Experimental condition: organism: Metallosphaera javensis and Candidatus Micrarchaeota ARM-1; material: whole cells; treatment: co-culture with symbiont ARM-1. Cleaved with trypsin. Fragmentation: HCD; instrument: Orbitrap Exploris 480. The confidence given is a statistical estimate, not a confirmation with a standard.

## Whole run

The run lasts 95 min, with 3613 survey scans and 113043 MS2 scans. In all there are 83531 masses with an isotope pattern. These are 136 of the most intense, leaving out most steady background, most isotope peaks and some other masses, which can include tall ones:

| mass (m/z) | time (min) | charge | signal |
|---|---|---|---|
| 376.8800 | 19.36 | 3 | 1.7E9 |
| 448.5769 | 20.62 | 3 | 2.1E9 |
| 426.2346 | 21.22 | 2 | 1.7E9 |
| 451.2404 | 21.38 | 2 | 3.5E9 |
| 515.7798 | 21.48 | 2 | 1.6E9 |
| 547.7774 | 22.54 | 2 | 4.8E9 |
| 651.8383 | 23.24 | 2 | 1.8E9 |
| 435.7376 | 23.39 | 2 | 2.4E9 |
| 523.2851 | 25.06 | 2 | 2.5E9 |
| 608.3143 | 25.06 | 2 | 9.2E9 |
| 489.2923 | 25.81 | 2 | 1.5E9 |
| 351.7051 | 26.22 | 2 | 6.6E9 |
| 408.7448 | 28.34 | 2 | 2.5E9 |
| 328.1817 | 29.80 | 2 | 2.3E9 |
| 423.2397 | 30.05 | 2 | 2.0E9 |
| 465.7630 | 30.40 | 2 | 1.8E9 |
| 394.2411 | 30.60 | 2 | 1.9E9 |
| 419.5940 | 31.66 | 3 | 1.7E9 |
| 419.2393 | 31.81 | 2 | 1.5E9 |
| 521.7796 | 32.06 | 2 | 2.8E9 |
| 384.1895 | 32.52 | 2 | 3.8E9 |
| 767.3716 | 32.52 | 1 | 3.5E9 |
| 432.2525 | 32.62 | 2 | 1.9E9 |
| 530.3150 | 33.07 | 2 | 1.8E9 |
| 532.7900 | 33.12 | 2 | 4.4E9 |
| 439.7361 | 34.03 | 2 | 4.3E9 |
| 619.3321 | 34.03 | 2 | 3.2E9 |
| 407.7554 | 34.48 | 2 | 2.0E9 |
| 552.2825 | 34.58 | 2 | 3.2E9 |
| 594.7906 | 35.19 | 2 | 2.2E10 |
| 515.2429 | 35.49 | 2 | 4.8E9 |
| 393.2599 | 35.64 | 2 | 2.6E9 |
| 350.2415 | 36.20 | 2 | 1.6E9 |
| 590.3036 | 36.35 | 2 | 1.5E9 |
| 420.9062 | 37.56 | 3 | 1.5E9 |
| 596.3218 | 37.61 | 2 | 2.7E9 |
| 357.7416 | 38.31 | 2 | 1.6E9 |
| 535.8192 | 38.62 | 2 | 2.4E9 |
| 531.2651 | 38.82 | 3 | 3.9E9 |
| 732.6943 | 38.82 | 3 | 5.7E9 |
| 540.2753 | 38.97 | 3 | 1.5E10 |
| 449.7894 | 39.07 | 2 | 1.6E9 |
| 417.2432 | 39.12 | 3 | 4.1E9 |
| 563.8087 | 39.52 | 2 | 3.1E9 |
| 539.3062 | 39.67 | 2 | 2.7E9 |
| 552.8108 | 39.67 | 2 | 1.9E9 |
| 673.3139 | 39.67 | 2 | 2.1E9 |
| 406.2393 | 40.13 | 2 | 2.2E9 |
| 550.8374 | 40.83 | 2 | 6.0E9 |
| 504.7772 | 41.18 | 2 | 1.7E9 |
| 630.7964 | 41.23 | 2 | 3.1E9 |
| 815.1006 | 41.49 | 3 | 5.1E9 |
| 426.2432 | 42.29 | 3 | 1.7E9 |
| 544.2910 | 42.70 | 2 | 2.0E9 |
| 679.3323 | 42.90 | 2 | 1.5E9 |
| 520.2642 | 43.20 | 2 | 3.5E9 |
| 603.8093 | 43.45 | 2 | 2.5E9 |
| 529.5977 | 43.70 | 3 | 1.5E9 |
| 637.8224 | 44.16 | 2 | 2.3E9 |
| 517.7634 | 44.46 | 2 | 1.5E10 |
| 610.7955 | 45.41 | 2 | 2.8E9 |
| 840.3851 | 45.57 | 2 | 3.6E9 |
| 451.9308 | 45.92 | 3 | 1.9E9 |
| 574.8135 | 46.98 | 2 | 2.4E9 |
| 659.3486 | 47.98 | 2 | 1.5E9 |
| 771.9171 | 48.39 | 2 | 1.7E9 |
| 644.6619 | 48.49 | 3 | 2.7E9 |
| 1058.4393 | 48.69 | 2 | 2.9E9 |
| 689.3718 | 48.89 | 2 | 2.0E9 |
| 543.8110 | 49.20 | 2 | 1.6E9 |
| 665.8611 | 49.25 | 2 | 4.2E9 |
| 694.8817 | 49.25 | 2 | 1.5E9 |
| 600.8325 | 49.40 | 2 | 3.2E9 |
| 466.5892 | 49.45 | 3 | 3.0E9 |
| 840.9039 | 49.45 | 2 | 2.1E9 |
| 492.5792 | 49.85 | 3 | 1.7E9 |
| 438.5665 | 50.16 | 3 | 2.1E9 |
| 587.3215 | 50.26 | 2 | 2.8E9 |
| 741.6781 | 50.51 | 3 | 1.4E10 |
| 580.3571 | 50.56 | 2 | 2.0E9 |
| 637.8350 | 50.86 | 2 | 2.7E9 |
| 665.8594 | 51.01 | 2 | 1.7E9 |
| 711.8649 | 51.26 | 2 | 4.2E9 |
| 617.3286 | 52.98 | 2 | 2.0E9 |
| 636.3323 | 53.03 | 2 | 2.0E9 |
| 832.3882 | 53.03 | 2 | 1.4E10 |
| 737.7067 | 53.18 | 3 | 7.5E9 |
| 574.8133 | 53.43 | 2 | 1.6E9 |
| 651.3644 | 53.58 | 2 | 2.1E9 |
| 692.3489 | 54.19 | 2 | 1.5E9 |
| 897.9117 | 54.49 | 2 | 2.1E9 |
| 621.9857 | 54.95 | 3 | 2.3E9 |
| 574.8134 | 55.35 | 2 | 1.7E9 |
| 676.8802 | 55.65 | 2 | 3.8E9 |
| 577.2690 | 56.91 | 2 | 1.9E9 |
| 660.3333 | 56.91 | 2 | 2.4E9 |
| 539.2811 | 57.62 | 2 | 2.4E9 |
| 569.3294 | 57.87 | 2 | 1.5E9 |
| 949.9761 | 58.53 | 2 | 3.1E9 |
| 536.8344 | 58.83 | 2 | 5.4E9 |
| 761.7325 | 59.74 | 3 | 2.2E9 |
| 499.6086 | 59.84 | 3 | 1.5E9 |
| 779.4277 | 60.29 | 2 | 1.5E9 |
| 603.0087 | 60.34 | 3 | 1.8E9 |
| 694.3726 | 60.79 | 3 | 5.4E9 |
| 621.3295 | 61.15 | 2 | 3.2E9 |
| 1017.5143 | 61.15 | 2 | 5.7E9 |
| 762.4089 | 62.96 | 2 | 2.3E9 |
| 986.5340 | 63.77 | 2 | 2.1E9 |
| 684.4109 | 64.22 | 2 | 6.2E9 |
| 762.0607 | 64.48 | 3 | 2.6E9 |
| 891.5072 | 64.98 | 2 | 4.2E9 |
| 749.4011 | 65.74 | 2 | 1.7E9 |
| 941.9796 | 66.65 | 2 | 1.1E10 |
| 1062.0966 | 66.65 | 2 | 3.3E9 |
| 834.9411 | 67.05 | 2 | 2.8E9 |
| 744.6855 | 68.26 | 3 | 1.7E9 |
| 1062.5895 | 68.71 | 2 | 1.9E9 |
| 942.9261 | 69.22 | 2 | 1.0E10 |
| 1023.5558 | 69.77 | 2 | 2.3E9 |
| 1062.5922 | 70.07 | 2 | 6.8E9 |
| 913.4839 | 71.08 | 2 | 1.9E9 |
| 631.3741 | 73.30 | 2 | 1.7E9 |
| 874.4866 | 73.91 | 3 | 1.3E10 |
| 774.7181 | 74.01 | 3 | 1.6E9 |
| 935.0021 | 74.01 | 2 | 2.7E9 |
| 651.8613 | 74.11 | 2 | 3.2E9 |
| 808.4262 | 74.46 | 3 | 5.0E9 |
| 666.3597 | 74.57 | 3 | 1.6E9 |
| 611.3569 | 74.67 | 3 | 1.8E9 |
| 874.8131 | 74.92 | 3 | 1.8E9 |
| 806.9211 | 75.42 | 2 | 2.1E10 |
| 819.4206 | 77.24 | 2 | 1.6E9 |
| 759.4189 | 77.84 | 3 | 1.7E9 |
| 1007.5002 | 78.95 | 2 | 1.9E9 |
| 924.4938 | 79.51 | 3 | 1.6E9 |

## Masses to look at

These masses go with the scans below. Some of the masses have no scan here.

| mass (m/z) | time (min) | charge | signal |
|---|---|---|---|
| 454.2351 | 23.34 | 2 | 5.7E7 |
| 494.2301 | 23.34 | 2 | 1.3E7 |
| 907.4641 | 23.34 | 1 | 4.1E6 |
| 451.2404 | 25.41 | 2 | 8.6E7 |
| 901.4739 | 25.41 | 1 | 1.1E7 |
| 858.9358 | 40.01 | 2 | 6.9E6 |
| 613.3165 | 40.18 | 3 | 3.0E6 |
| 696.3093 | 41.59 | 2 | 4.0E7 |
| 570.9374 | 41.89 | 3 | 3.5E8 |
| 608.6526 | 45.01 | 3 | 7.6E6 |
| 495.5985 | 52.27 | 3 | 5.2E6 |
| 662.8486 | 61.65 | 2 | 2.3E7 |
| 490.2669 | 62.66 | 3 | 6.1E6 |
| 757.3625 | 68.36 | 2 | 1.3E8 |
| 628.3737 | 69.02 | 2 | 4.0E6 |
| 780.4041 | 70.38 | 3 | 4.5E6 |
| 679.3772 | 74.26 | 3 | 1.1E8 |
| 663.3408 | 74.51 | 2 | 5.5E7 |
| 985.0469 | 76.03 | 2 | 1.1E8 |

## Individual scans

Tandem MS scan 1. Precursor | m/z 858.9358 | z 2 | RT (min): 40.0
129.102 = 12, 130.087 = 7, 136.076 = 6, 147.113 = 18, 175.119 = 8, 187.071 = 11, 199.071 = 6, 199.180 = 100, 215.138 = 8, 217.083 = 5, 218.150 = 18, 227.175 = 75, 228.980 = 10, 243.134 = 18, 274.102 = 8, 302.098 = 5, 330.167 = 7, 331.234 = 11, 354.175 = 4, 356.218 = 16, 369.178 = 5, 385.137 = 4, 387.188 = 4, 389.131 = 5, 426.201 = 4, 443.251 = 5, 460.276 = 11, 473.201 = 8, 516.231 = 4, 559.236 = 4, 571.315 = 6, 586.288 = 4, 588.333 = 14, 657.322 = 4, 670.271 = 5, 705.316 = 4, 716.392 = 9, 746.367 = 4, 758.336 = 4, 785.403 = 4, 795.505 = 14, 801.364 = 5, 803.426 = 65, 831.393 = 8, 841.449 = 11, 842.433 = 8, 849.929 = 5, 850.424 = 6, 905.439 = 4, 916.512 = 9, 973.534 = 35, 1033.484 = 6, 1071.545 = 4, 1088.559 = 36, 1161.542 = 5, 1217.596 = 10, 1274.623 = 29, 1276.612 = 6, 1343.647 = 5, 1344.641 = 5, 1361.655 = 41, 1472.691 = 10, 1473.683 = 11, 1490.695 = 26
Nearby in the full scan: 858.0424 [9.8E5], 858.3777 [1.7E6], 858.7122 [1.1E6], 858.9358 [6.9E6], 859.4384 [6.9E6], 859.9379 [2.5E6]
Ions assigned: a2 at 199.18; b2 at 227.18; y7 at 803.43; y13 at 1361.66; y10 at 1088.56; y9 at 973.53; y12 at 1274.62; y14 at 1490.70; y2 at 218.15; y1 at 147.11; LE internal at 243.13; b3 at 356.22; y5 at 588.33; y1-H2O at 129.10; y4 at 460.28; y3 at 331.23; GE internal at 187.07; y14-NH3 at 1473.68; y11 at 1217.60; y14-H2O at 1472.69; y6 at 716.39; y8 at 916.51; ESG internal at 274.10; LE-CO internal at 215.14; SQQE internal at 473.20; y1-NH3 at 130.09; LES internal at 330.17; ES-H2O internal at 199.07; parent-NH3^2+ at 850.42; y5-NH3 at 571.32; GED internal at 302.10; y13-NH3 at 1344.64; SGED internal at 389.13; b8 at 801.36; ES internal at 217.08; parent-H2O^2+ at 849.93; y13-H2O at 1343.65; b4 at 443.25; LESG internal at 387.19
Putative peptide: ILESGEDGISQQELAK
Chance of being right: 0.99
Competing matches: nothing close

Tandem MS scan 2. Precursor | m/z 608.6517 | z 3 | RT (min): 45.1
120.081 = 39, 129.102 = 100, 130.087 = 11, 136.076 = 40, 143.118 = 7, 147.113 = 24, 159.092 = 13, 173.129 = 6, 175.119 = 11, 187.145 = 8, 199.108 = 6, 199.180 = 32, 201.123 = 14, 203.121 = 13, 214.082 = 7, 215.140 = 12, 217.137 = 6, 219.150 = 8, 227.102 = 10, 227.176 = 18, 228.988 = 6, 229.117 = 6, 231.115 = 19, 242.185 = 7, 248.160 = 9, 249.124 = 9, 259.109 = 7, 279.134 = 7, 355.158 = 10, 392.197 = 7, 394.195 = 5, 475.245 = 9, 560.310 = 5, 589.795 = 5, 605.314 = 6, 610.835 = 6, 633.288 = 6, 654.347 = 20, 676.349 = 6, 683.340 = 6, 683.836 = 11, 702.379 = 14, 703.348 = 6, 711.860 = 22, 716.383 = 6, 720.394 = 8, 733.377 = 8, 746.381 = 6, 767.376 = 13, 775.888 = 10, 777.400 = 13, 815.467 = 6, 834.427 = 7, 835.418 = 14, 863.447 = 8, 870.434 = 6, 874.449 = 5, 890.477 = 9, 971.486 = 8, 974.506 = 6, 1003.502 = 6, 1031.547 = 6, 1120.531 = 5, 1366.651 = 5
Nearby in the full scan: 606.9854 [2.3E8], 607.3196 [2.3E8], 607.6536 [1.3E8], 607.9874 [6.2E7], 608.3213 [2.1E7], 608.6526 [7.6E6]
Ions assigned: y1-H2O at 129.10; Y immonium at 136.08; a2 at 199.18; y1 at 147.11; b2 at 227.18; y13^2+ iso1 at 683.84; y1-NH3 at 130.09; y2 at 248.16; y13^2+ at 683.34
Putative peptide: ILMVTSSGGHVYDLTTK via the M+2 peak
Chance of being right: 0.70
Competing matches: nothing close

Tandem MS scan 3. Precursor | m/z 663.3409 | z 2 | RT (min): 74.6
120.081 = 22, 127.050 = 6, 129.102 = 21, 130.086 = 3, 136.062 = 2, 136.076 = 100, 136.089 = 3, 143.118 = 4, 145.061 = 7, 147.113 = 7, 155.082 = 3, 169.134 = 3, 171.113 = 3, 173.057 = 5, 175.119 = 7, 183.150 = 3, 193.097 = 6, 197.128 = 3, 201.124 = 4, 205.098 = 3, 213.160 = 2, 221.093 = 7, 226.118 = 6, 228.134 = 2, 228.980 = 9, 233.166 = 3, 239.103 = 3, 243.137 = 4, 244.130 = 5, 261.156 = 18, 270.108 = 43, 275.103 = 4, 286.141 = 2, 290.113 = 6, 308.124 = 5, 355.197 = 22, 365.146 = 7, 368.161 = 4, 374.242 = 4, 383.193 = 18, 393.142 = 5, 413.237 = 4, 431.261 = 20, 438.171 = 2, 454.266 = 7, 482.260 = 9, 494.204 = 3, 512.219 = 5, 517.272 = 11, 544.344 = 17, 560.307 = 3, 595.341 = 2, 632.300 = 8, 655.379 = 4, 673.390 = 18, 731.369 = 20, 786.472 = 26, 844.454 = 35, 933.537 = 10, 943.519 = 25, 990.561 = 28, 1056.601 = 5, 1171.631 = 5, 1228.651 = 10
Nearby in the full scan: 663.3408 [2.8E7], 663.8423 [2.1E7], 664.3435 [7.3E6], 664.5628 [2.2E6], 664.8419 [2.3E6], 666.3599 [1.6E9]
Ions assigned: Y immonium at 136.08; y9 at 990.56; y7 at 786.47; F immonium at 120.08; y1-H2O at 129.10; y4 at 431.26; y2 at 261.16; y6 at 673.39; y5 at 544.34; y8 at 933.54; y1 at 147.11; GY internal at 221.09; a2 at 145.06; a4 at 365.15; GY-CO internal at 193.10; y2-NH3 at 244.13; a3 at 308.12; b2 at 173.06; b4 at 393.14; LELG internal at 413.24; YGF internal at 368.16; LG-CO internal at 143.12; y3 at 374.24; y6-H2O at 655.38; GF internal at 205.10; y1-NH3 at 130.09; LG internal at 171.11; LN internal at 228.13
Putative peptide: N[Deamidated]GYGFLELGLNK
Chance of being right: 0.98
Competing matches: nothing close

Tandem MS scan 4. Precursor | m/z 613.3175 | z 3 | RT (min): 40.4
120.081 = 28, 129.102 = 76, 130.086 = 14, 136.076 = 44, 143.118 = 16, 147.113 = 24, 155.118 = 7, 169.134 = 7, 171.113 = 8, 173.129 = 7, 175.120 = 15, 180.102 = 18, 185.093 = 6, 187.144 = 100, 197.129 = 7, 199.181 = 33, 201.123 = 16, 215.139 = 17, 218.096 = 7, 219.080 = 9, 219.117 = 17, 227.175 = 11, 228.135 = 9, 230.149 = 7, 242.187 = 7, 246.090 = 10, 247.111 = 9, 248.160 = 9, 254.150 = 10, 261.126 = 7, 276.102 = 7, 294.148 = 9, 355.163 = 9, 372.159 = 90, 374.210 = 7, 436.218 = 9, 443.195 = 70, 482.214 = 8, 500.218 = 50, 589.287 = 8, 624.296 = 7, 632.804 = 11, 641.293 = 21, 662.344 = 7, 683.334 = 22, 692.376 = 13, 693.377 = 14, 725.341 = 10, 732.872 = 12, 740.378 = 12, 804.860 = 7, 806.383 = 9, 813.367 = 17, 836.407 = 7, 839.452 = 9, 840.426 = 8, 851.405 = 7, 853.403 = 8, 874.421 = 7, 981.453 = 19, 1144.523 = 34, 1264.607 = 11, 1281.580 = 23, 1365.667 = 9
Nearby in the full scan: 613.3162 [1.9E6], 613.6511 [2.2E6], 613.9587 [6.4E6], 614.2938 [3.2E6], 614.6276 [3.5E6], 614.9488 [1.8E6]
Ions assigned: y1-H2O at 129.10; Y immonium at 136.08; a2 at 199.18; y1 at 147.11; y13^2+ at 683.33; y1-NH3 at 130.09; y6 at 740.38; y14^2+ at 732.87; b2 at 227.18; y12^2+ at 632.80; y12 at 1264.61; y13 at 1365.67; y15^2+ at 806.38; y2 at 248.16; y7 at 839.45; y11^2+ at 589.29; y12-NH3^2+ at 624.30; y2-H2O at 230.15; b3 at 374.21
Putative peptide: ILM[Oxidation]VTSSGGHVYDLTTK
Chance of being right: 0.99
Competing matches: nothing close
Probably co-isolated: TINMVHYQQTNFMGR [z=3] - y1 at 175.12; b2 at 215.14; y6 at 725.34; y8 at 981.45; y9 at 1144.52; y10 at 1281.58

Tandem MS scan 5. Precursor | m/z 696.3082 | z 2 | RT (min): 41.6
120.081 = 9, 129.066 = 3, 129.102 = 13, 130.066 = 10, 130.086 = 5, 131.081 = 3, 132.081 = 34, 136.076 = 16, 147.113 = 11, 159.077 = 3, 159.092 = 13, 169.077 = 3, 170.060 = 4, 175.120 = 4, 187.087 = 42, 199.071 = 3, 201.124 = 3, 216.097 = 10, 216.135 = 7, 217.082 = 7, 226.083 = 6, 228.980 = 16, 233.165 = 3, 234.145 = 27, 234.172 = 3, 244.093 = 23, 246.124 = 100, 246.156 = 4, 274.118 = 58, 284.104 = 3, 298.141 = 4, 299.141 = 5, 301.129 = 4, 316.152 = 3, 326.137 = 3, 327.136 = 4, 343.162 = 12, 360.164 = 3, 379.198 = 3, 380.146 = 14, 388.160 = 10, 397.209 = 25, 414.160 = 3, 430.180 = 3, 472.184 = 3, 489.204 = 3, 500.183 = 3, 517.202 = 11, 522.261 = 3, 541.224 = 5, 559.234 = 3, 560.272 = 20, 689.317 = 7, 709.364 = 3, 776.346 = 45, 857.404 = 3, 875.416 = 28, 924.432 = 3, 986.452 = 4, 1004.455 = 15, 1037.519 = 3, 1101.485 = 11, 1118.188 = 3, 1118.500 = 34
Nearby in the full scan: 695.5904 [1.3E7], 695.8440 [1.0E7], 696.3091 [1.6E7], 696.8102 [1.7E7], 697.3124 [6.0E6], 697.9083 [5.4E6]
Ions assigned: a2 at 246.12; b2 at 274.12; y6 at 776.35; y9 at 1118.50; y7 at 875.42; y2 at 234.15; y3 at 397.21; NE internal at 244.09; y4 at 560.27; Y immonium at 136.08; y8 at 1004.46; SEY internal at 380.15; y1-H2O at 129.10; W immonium at 159.09; NEV internal at 343.16; b4 at 517.20; y1 at 147.11; b3 at 388.16; NE-CO internal at 216.10; y2-H2O at 216.14; SE internal at 217.08; y5 at 689.32; NE-H2O internal at 226.08; YY-CO internal at 299.14; y1-NH3 at 130.09; y8-H2O at 986.45; YY internal at 327.14; EVS-H2O internal at 298.14; WN internal at 301.13; EVS internal at 316.15; b4-NH3 at 500.18; SE-H2O internal at 199.07; a3 at 360.16; y7-H2O at 857.40; y3-H2O at 379.20
Putative peptide: SWNEVSEYYSK
Chance of being right: 0.99
Competing matches: nothing close

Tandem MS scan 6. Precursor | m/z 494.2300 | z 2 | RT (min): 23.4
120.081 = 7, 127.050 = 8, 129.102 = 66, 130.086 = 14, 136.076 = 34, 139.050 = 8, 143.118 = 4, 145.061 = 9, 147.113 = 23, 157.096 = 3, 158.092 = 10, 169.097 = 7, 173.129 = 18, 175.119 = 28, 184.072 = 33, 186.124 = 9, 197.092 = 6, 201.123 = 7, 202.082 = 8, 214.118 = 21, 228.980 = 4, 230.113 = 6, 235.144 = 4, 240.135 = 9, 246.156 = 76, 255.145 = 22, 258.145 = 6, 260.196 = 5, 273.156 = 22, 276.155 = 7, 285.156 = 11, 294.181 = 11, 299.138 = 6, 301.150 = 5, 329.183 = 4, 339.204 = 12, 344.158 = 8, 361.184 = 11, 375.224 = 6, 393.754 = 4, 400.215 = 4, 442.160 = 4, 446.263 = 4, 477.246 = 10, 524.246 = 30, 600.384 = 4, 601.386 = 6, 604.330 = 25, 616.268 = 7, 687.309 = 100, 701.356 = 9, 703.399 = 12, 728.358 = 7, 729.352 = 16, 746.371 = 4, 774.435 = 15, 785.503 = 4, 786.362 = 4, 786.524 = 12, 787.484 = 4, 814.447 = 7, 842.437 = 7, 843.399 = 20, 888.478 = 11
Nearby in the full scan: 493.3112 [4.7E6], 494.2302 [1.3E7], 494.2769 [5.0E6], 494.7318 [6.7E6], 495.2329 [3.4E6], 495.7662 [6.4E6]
Ions assigned: y5 at 687.31; y2 at 246.16; GV-CO internal at 129.10; Y immonium at 136.08; b3-H2O at 184.07; y4 at 524.25; y1 at 175.12; a4 at 273.16; y7 at 843.40; y3 at 361.18; y1-NH3 at 158.09; b2 at 145.06; b2-H2O at 127.05; b3 at 202.08; y5^2+ at 344.16; b4 at 301.15; YYD internal at 442.16; GV internal at 157.10
Putative peptide: GSGVYYDAR
Chance of being right: 0.99
Competing matches: nothing close

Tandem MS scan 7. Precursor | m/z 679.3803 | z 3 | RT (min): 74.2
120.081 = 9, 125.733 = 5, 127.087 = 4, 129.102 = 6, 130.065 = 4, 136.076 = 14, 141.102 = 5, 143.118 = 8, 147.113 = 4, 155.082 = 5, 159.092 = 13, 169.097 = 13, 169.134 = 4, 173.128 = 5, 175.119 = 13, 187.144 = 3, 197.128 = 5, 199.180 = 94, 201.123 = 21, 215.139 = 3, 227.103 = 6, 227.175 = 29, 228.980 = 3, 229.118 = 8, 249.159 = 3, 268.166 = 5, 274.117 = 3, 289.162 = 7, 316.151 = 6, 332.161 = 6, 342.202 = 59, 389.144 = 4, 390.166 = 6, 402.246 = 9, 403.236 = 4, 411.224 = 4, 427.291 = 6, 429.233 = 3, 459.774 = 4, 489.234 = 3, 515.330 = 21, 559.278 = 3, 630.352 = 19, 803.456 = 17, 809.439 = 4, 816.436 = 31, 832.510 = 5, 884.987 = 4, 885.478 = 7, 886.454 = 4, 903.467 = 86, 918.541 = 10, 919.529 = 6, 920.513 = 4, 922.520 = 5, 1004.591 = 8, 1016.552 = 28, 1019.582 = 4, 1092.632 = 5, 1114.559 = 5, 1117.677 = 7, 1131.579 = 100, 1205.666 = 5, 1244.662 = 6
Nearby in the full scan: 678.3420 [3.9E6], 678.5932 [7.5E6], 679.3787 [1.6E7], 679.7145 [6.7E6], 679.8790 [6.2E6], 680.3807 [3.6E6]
Ions assigned: y14^2+ at 803.46; Y immonium at 136.08; y1 at 175.12; y9 at 1004.59; y10 at 1117.68; b3 at 268.17; b2 at 197.13; y7 at 832.51; y15^2+ at 884.99; a2 at 169.13; y16^2+ at 920.51
Putative peptide: VPAYPEYVLTALASMK[Methyl]LR
Chance of being right: 0.35
Competing matches: nothing close

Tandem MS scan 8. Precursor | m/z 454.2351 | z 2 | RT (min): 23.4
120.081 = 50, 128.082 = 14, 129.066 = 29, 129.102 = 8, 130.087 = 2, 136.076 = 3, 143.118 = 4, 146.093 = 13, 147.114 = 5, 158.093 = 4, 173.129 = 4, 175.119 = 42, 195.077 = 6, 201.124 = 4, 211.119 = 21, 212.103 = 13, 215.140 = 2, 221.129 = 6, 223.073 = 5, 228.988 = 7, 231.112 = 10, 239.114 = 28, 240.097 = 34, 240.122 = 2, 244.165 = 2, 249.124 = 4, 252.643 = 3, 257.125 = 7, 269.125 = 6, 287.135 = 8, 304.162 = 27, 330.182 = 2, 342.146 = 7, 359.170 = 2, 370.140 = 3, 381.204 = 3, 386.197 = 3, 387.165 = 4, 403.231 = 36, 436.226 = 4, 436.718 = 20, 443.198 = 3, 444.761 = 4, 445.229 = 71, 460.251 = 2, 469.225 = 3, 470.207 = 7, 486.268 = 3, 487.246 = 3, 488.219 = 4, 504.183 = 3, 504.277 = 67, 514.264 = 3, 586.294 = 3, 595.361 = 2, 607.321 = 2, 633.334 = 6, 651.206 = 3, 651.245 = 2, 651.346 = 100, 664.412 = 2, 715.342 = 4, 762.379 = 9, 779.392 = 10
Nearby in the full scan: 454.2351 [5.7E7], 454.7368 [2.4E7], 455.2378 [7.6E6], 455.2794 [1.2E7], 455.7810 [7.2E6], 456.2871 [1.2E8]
Ions assigned: y5 at 651.35; parent-H2O^2+ at 445.23; y4 at 504.28; F immonium at 120.08; y1 at 175.12; y3 at 403.23; b2-NH3 at 240.10; b2-H2O at 239.11; y2 at 304.16; FT-H2O internal at 231.11; y6-NH3 at 762.38; y2-NH3 at 287.14; b2 at 257.13; FT-CO internal at 221.13; y5-H2O at 633.33; TV-CO internal at 173.13; b4-NH3 at 488.22; b6-H2O at 715.34; FT internal at 249.12; y1-NH3 at 158.09; b3-NH3 at 387.17; TV internal at 201.12; b5-H2O at 586.29; y6-H2O^2+ at 381.20; y4^2+ at 252.64; y4-H2O at 486.27
Putative peptide: QQFTVER
Chance of being right: 0.99
Competing matches: nothing close

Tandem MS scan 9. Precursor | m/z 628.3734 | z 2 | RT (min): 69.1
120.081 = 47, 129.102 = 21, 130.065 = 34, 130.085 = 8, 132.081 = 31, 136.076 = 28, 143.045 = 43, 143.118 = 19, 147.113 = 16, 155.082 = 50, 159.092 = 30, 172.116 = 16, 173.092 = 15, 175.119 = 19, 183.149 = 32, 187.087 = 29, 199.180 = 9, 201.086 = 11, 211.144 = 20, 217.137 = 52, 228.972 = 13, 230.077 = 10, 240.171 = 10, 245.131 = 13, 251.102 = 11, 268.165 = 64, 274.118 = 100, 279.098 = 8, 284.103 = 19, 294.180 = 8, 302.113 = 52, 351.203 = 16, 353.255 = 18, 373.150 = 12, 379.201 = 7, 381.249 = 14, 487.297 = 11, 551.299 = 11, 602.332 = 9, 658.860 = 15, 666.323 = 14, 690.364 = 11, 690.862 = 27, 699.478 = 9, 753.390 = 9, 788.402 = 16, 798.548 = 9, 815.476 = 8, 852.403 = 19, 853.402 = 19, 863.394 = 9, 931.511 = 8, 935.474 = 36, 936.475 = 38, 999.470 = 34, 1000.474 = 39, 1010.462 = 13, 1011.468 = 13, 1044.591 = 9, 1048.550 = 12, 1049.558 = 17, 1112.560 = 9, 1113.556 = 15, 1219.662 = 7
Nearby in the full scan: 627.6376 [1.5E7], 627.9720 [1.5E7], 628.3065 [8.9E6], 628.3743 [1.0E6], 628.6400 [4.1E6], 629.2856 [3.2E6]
Ions assigned: W immonium at 159.09; y1-H2O at 129.10; y1 at 147.11; a2 at 173.09; b2 at 201.09; y7 at 798.55; y6 at 699.48; y1-NH3 at 130.09
Putative peptide: EAAWVVVQLIK
Chance of being right: 0.90
Competing matches: nothing close

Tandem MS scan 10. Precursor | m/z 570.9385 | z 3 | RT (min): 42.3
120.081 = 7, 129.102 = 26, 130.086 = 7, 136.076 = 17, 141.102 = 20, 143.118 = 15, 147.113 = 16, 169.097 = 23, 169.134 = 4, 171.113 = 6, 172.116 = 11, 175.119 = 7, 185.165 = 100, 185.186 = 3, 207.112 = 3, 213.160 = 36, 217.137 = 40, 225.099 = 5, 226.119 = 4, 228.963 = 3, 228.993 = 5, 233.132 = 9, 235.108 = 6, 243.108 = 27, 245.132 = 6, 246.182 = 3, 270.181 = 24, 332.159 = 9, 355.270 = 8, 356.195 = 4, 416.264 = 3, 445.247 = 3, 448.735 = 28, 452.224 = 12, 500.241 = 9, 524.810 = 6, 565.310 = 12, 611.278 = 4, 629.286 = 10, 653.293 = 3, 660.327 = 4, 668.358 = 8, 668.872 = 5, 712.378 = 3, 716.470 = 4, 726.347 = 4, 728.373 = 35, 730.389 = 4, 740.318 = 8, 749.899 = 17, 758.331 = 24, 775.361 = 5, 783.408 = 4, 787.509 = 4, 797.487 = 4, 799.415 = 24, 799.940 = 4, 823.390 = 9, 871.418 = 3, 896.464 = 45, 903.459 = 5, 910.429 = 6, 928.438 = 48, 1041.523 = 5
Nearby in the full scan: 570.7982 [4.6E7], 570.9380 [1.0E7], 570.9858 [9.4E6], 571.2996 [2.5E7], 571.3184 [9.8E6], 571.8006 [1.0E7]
Ions assigned: y7-NH3 at 758.33; y8^2+ at 452.22; a2 at 233.13; y1 at 175.12; F immonium at 120.08; y7 at 775.36; y8 at 903.46; y6 at 660.33; y4 at 416.26
Putative peptide: M[Oxidation]IGDFEVKDEDLAGR
Chance of being right: 0.90
Competing matches: nothing close

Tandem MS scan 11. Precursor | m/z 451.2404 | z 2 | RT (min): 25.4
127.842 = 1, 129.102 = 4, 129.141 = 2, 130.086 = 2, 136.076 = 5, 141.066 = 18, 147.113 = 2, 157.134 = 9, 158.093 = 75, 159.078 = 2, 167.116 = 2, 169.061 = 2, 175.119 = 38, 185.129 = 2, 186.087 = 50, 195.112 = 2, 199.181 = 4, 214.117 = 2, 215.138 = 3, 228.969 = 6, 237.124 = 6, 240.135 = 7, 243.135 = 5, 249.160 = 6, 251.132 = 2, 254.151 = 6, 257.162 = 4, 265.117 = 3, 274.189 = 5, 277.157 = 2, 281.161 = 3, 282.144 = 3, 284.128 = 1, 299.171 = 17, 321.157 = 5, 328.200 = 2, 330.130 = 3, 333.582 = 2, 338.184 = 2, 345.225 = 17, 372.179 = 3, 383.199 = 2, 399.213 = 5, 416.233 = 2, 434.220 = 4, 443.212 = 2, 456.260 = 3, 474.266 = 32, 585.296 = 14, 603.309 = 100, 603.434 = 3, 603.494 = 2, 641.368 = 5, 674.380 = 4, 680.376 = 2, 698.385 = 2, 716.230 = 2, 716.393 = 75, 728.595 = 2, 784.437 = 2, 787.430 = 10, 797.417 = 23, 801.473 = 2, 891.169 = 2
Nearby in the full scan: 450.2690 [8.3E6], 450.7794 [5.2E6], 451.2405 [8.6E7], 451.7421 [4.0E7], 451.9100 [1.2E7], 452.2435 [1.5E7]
Ions assigned: y5 at 603.31; a2 at 158.09; y6 at 716.39; b2 at 186.09; y1 at 175.12; y4 at 474.27; y3 at 345.23; b3 at 299.17; y5-H2O at 585.30; y7 at 787.43; AI-CO internal at 157.13; IE internal at 243.14; y2 at 274.19; y2-NH3 at 257.16; b3-H2O at 281.16; b3-NH3 at 282.14; IEE internal at 372.18; y4-H2O at 456.26; IE-CO internal at 215.14; EEA internal at 330.13; y3-NH3 at 328.20; b2-NH3 at 169.06; y6-H2O at 698.39; AI internal at 185.13; AIEE internal at 443.21
Putative peptide: NAIEEAVR
Chance of being right: 0.99
Competing matches: nothing close

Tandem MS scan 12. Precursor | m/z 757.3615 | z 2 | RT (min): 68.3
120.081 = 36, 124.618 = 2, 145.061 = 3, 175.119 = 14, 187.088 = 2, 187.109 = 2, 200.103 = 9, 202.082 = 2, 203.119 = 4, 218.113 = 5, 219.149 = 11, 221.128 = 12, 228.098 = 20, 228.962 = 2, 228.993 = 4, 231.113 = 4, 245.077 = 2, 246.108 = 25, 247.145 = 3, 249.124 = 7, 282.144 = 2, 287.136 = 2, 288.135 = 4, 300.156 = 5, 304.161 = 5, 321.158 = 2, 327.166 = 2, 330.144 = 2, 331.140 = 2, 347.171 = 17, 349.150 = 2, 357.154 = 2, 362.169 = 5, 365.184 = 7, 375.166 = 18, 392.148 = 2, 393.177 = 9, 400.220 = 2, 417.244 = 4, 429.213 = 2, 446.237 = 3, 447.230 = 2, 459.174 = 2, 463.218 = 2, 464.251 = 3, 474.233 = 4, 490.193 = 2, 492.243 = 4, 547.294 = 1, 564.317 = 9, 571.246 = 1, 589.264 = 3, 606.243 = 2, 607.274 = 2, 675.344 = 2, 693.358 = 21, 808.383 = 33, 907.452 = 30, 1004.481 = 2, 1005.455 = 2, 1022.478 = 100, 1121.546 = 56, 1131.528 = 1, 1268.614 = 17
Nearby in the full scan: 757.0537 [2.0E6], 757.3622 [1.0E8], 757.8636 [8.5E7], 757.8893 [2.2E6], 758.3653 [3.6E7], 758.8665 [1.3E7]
Ions assigned: y8 at 1022.48; y9 at 1121.55; F immonium at 120.08; y6 at 808.38; y7 at 907.45; b3 at 246.11; y5 at 693.36; b3-H2O at 228.10; b4-H2O at 375.17; y10 at 1268.61; y1 at 175.12; TF-CO internal at 221.13; FV-CO internal at 219.15; y4 at 564.32; b4 at 393.18; a4 at 365.18; TF internal at 249.12; FVD internal at 362.17; a3 at 218.11; y2 at 304.16; y3 at 417.24; b5 at 492.24; b5-H2O at 474.23; TF-H2O internal at 231.11; a5 at 464.25; b2 at 145.06; FV internal at 247.15; b6-H2O at 589.26; DVDE internal at 459.17; y3-NH3 at 400.22; y8-NH3 at 1005.46; TFVD internal at 463.22; y5-H2O at 675.34; b6 at 607.27; DE internal at 245.08; y2-NH3 at 287.14; DEF internal at 392.15
Putative peptide: SGTFVDVDEFLER
Chance of being right: 0.99
Competing matches: nothing close

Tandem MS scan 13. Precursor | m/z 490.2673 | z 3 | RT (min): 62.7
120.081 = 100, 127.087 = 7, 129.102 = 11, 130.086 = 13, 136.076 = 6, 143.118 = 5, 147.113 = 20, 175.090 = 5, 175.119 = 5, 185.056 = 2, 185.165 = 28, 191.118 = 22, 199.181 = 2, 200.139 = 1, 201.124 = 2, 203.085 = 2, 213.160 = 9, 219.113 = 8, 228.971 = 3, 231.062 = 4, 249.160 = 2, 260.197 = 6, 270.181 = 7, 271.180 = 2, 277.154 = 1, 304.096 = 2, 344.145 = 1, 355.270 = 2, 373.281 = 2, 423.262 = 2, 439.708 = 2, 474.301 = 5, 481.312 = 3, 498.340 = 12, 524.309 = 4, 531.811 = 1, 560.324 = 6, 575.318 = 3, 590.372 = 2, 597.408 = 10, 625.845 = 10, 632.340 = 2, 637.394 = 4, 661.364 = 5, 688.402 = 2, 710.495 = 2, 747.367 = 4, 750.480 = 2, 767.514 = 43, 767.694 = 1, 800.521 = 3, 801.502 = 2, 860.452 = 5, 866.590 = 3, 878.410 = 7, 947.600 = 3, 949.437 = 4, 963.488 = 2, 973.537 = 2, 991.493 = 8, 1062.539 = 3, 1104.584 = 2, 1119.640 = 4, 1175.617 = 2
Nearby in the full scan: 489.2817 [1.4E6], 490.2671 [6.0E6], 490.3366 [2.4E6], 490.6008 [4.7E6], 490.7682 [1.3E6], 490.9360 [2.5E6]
Ions assigned: F immonium at 120.08; a2 at 191.12; y1 at 147.11; y1-NH3 at 130.09; y1-H2O at 129.10; y11^2+ at 625.85; b2 at 219.11; y10^2+ at 560.32; y2 at 260.20; y8^2+ at 474.30; AM-CO internal at 175.09; y12^2+ at 661.36; y10 at 1119.64; y7 at 800.52; y8 at 947.60; y3-H2O at 355.27; MGD internal at 304.10; y3 at 373.28; AM internal at 203.09; y9^2+ at 531.81; GK[Methyl] internal at 200.14
Putative peptide: FAMGDFGK[Methyl]LDLIK
Chance of being right: 0.50
Competing matches: FAMGDFGKLD[Methyl]LIK (prob. 0.35)
The doubt is over which residue is modified.

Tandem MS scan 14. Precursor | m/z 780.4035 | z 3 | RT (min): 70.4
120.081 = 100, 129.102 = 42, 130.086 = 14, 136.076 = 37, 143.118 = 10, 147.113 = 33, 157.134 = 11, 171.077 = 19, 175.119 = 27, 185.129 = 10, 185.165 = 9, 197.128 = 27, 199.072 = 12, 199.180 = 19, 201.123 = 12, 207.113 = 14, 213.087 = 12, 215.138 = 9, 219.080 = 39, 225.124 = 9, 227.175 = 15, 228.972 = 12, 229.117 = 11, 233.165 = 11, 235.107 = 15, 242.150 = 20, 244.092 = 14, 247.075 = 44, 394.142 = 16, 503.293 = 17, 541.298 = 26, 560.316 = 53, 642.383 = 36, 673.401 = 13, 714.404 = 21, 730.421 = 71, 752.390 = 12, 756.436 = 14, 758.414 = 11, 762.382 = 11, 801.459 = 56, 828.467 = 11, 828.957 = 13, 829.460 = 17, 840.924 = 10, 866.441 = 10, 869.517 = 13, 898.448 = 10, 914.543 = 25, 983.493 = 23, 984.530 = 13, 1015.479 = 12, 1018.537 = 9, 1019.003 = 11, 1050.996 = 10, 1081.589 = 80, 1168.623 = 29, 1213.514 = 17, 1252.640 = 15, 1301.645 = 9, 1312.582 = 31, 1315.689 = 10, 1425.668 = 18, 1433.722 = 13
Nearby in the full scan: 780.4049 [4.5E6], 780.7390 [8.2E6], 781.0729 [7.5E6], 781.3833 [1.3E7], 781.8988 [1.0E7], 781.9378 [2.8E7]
Ions assigned: F immonium at 120.08; y8 at 730.42; y9 at 801.46; y6 at 560.32; b12 at 1312.58; y1 at 175.12; y10 at 914.54; IAG internal at 242.15; b13 at 1425.67; b11 at 1213.51; y5 at 503.29; y7 at 673.40
Putative peptide: GGVNFIDEHDEVIIAGIGGTLGR
Chance of being right: 0.90
Competing matches: nothing close

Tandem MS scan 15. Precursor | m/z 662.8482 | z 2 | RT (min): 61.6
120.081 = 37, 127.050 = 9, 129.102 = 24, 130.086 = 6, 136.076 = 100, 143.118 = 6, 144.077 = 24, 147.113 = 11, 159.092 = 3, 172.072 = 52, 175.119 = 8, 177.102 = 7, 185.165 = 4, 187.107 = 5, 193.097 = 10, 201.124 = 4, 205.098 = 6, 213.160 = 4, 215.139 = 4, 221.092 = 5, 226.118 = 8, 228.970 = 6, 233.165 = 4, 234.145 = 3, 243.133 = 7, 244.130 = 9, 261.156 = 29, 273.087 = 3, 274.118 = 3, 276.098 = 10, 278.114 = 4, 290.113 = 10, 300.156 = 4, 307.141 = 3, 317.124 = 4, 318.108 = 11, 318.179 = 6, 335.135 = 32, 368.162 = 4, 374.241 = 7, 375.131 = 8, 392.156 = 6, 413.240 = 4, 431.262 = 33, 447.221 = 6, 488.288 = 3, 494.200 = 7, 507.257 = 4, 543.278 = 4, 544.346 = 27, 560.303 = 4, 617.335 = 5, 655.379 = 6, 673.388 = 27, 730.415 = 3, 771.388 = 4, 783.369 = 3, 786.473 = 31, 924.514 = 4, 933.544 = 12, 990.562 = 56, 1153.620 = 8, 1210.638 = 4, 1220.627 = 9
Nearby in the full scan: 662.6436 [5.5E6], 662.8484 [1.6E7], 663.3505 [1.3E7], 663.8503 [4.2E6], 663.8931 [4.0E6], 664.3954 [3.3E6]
Relative to scan 3, this peptide measures about 0.99 Da lighter. Shared peaks include scan 3's y2, y3, y4, y5, y6, y7, y8 and y9. Moved by the same mass: scan 3's b2 to 172.07, b4 to 392.16.
Ions assigned: Y immonium at 136.08; y9 at 990.56; b2 at 172.07; F immonium at 120.08; y4 at 431.26; b3 at 335.14; y7 at 786.47; y2 at 261.16; y5 at 544.35; y6 at 673.39; y1-H2O at 129.10; a2 at 144.08; y8 at 933.54; y1 at 147.11; b3-NH3 at 318.11; GY-CO internal at 193.10; y2-NH3 at 244.13; y10 at 1153.62; b4-NH3 at 375.13; y3 at 374.24; LE internal at 243.13; GF-CO internal at 177.10; y6-H2O at 655.38; b4 at 392.16; GFLE internal at 447.22; GFL internal at 318.18; GF internal at 205.10; y1-NH3 at 130.09; GY internal at 221.09; b3-H2O at 317.12; y11 at 1210.64; YGF internal at 368.16; LELG internal at 413.24; ELG internal at 300.16; GYG internal at 278.11; LE-CO internal at 215.14; a3 at 307.14
Putative peptide: NGYGFLELGLNK
Chance of being right: 0.99
Competing matches: nothing close

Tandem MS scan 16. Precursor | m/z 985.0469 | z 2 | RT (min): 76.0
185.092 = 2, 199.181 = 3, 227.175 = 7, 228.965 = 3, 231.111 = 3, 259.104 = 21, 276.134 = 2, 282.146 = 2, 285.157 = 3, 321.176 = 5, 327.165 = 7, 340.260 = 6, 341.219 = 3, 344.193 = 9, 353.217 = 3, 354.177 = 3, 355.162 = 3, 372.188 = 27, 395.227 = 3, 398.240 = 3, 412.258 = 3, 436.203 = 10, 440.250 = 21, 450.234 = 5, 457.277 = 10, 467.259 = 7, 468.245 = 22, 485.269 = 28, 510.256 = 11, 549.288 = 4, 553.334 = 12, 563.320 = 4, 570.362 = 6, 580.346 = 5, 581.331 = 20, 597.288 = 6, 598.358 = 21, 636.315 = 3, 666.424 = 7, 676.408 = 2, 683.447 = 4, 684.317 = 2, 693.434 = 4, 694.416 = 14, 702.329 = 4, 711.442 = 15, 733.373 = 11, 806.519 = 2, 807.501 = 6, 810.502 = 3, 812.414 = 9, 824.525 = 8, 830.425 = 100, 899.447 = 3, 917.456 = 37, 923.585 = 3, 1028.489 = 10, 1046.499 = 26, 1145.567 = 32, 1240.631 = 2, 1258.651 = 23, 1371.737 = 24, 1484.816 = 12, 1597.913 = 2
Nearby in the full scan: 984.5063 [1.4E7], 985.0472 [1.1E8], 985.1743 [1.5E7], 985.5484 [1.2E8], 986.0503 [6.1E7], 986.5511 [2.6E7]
Ions assigned: y8 at 830.43; y9 at 917.46; y11 at 1145.57; b5 at 485.27; b4 at 372.19; y10 at 1046.50; y13 at 1371.74; y12 at 1258.65; b5-NH3 at 468.25; b3 at 259.10; b6 at 598.36; b6-NH3 at 581.33; b7 at 711.44; b7-NH3 at 694.42; y14 at 1484.82; y7 at 733.37; PPSID internal at 510.26; y4 at 436.20; a5 at 457.28; y10-H2O at 1028.49; a4 at 344.19; y8-H2O at 812.41; b8 at 824.53; b5-H2O at 467.26; LL internal at 227.18; LLI internal at 340.26; b8-NH3 at 807.50; a6 at 570.36; PPSIDS internal at 597.29; y3 at 321.18; b6-H2O at 580.35; b7-H2O at 693.43; y5 at 549.29; a7 at 683.45; y9-H2O at 899.45; b4-H2O at 354.18; a3 at 231.11; GNL internal at 285.16; LL-CO internal at 199.18; y6 at 636.32; b9 at 923.59; PPSI internal at 395.23; NLL internal at 341.22; GNLL internal at 398.24; b4-NH3 at 355.16; y12-H2O at 1240.63; SP internal at 185.09; y15 at 1597.91; SPP internal at 282.15; b8-H2O at 806.52
Putative peptide: SGNLLILLVESPPSIDSSK
Chance of being right: 0.99
Competing matches: nothing close

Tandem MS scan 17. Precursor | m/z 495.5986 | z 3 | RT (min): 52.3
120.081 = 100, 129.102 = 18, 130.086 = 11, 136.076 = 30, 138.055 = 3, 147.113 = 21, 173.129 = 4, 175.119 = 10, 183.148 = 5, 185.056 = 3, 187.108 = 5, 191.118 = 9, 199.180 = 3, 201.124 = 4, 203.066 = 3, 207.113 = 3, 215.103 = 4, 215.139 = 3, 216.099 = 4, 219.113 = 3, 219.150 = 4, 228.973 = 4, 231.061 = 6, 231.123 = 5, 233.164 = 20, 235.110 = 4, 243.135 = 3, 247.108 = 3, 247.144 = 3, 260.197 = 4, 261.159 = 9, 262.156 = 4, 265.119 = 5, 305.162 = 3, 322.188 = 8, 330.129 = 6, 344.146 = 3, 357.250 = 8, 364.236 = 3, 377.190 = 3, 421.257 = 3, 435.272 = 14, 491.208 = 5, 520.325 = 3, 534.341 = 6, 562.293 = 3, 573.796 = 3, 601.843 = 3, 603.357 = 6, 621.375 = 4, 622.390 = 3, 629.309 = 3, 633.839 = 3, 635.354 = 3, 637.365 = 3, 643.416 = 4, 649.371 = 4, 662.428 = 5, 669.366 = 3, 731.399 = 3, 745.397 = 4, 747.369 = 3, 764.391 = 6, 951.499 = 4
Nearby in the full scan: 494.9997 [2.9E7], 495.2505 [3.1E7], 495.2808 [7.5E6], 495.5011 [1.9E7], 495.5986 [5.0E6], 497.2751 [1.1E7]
Ions assigned: F immonium at 120.08; y1 at 147.11; y1-H2O at 129.10; y1-NH3 at 130.09; a2 at 191.12; y2 at 260.20; y12-CH4SO^2+ at 637.37; b2 at 219.11; y12^2+ at 669.37; y11^2+ at 633.84; y11-CH4SO^2+ at 601.84
Putative peptide: FAM[Oxidation]GDFGK[Methyl]LDLIK
Chance of being right: 0.15
Competing matches: FAM[Oxidation]GDFGKLD[Methyl]LIK (prob. 0.10); FAM[Oxidation]GD[Methyl]FGKLDLIK (prob. 0.10)
The doubt is over which residue is modified.

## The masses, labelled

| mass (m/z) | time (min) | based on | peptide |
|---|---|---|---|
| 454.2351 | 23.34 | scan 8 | QQFTVER |
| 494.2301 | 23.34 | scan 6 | GSGVYYDAR |
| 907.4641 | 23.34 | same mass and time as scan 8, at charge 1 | QQFTVER |
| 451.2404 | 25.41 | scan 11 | NAIEEAVR |
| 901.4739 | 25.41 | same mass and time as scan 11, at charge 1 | NAIEEAVR |
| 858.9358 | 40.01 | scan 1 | ILESGEDGISQQELAK |
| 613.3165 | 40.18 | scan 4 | ILM[Oxidation]VTSSGGHVYDLTTK |
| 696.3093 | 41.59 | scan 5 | SWNEVSEYYSK |
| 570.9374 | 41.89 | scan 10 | M[Oxidation]IGDFEVKDEDLAGR |
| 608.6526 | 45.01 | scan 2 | ILMVTSSGGHVYDLTTK via the M+2 peak (uncertain) |
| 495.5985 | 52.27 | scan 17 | FAM[Oxidation]GDFGK[Methyl]LDLIK (only a guess) |
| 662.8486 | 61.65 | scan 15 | NGYGFLELGLNK |
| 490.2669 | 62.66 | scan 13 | FAMGDFGK[Methyl]LDLIK (site uncertain) |
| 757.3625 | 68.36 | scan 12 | SGTFVDVDEFLER |
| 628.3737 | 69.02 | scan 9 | EAAWVVVQLIK |
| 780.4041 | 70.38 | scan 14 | GGVNFIDEHDEVIIAGIGGTLGR |
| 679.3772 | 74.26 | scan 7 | VPAYPEYVLTALASMK[Methyl]LR (only a guess) |
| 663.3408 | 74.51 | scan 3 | N[Deamidated]GYGFLELGLNK |
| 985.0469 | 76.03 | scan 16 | SGNLLILLVESPPSIDSSK |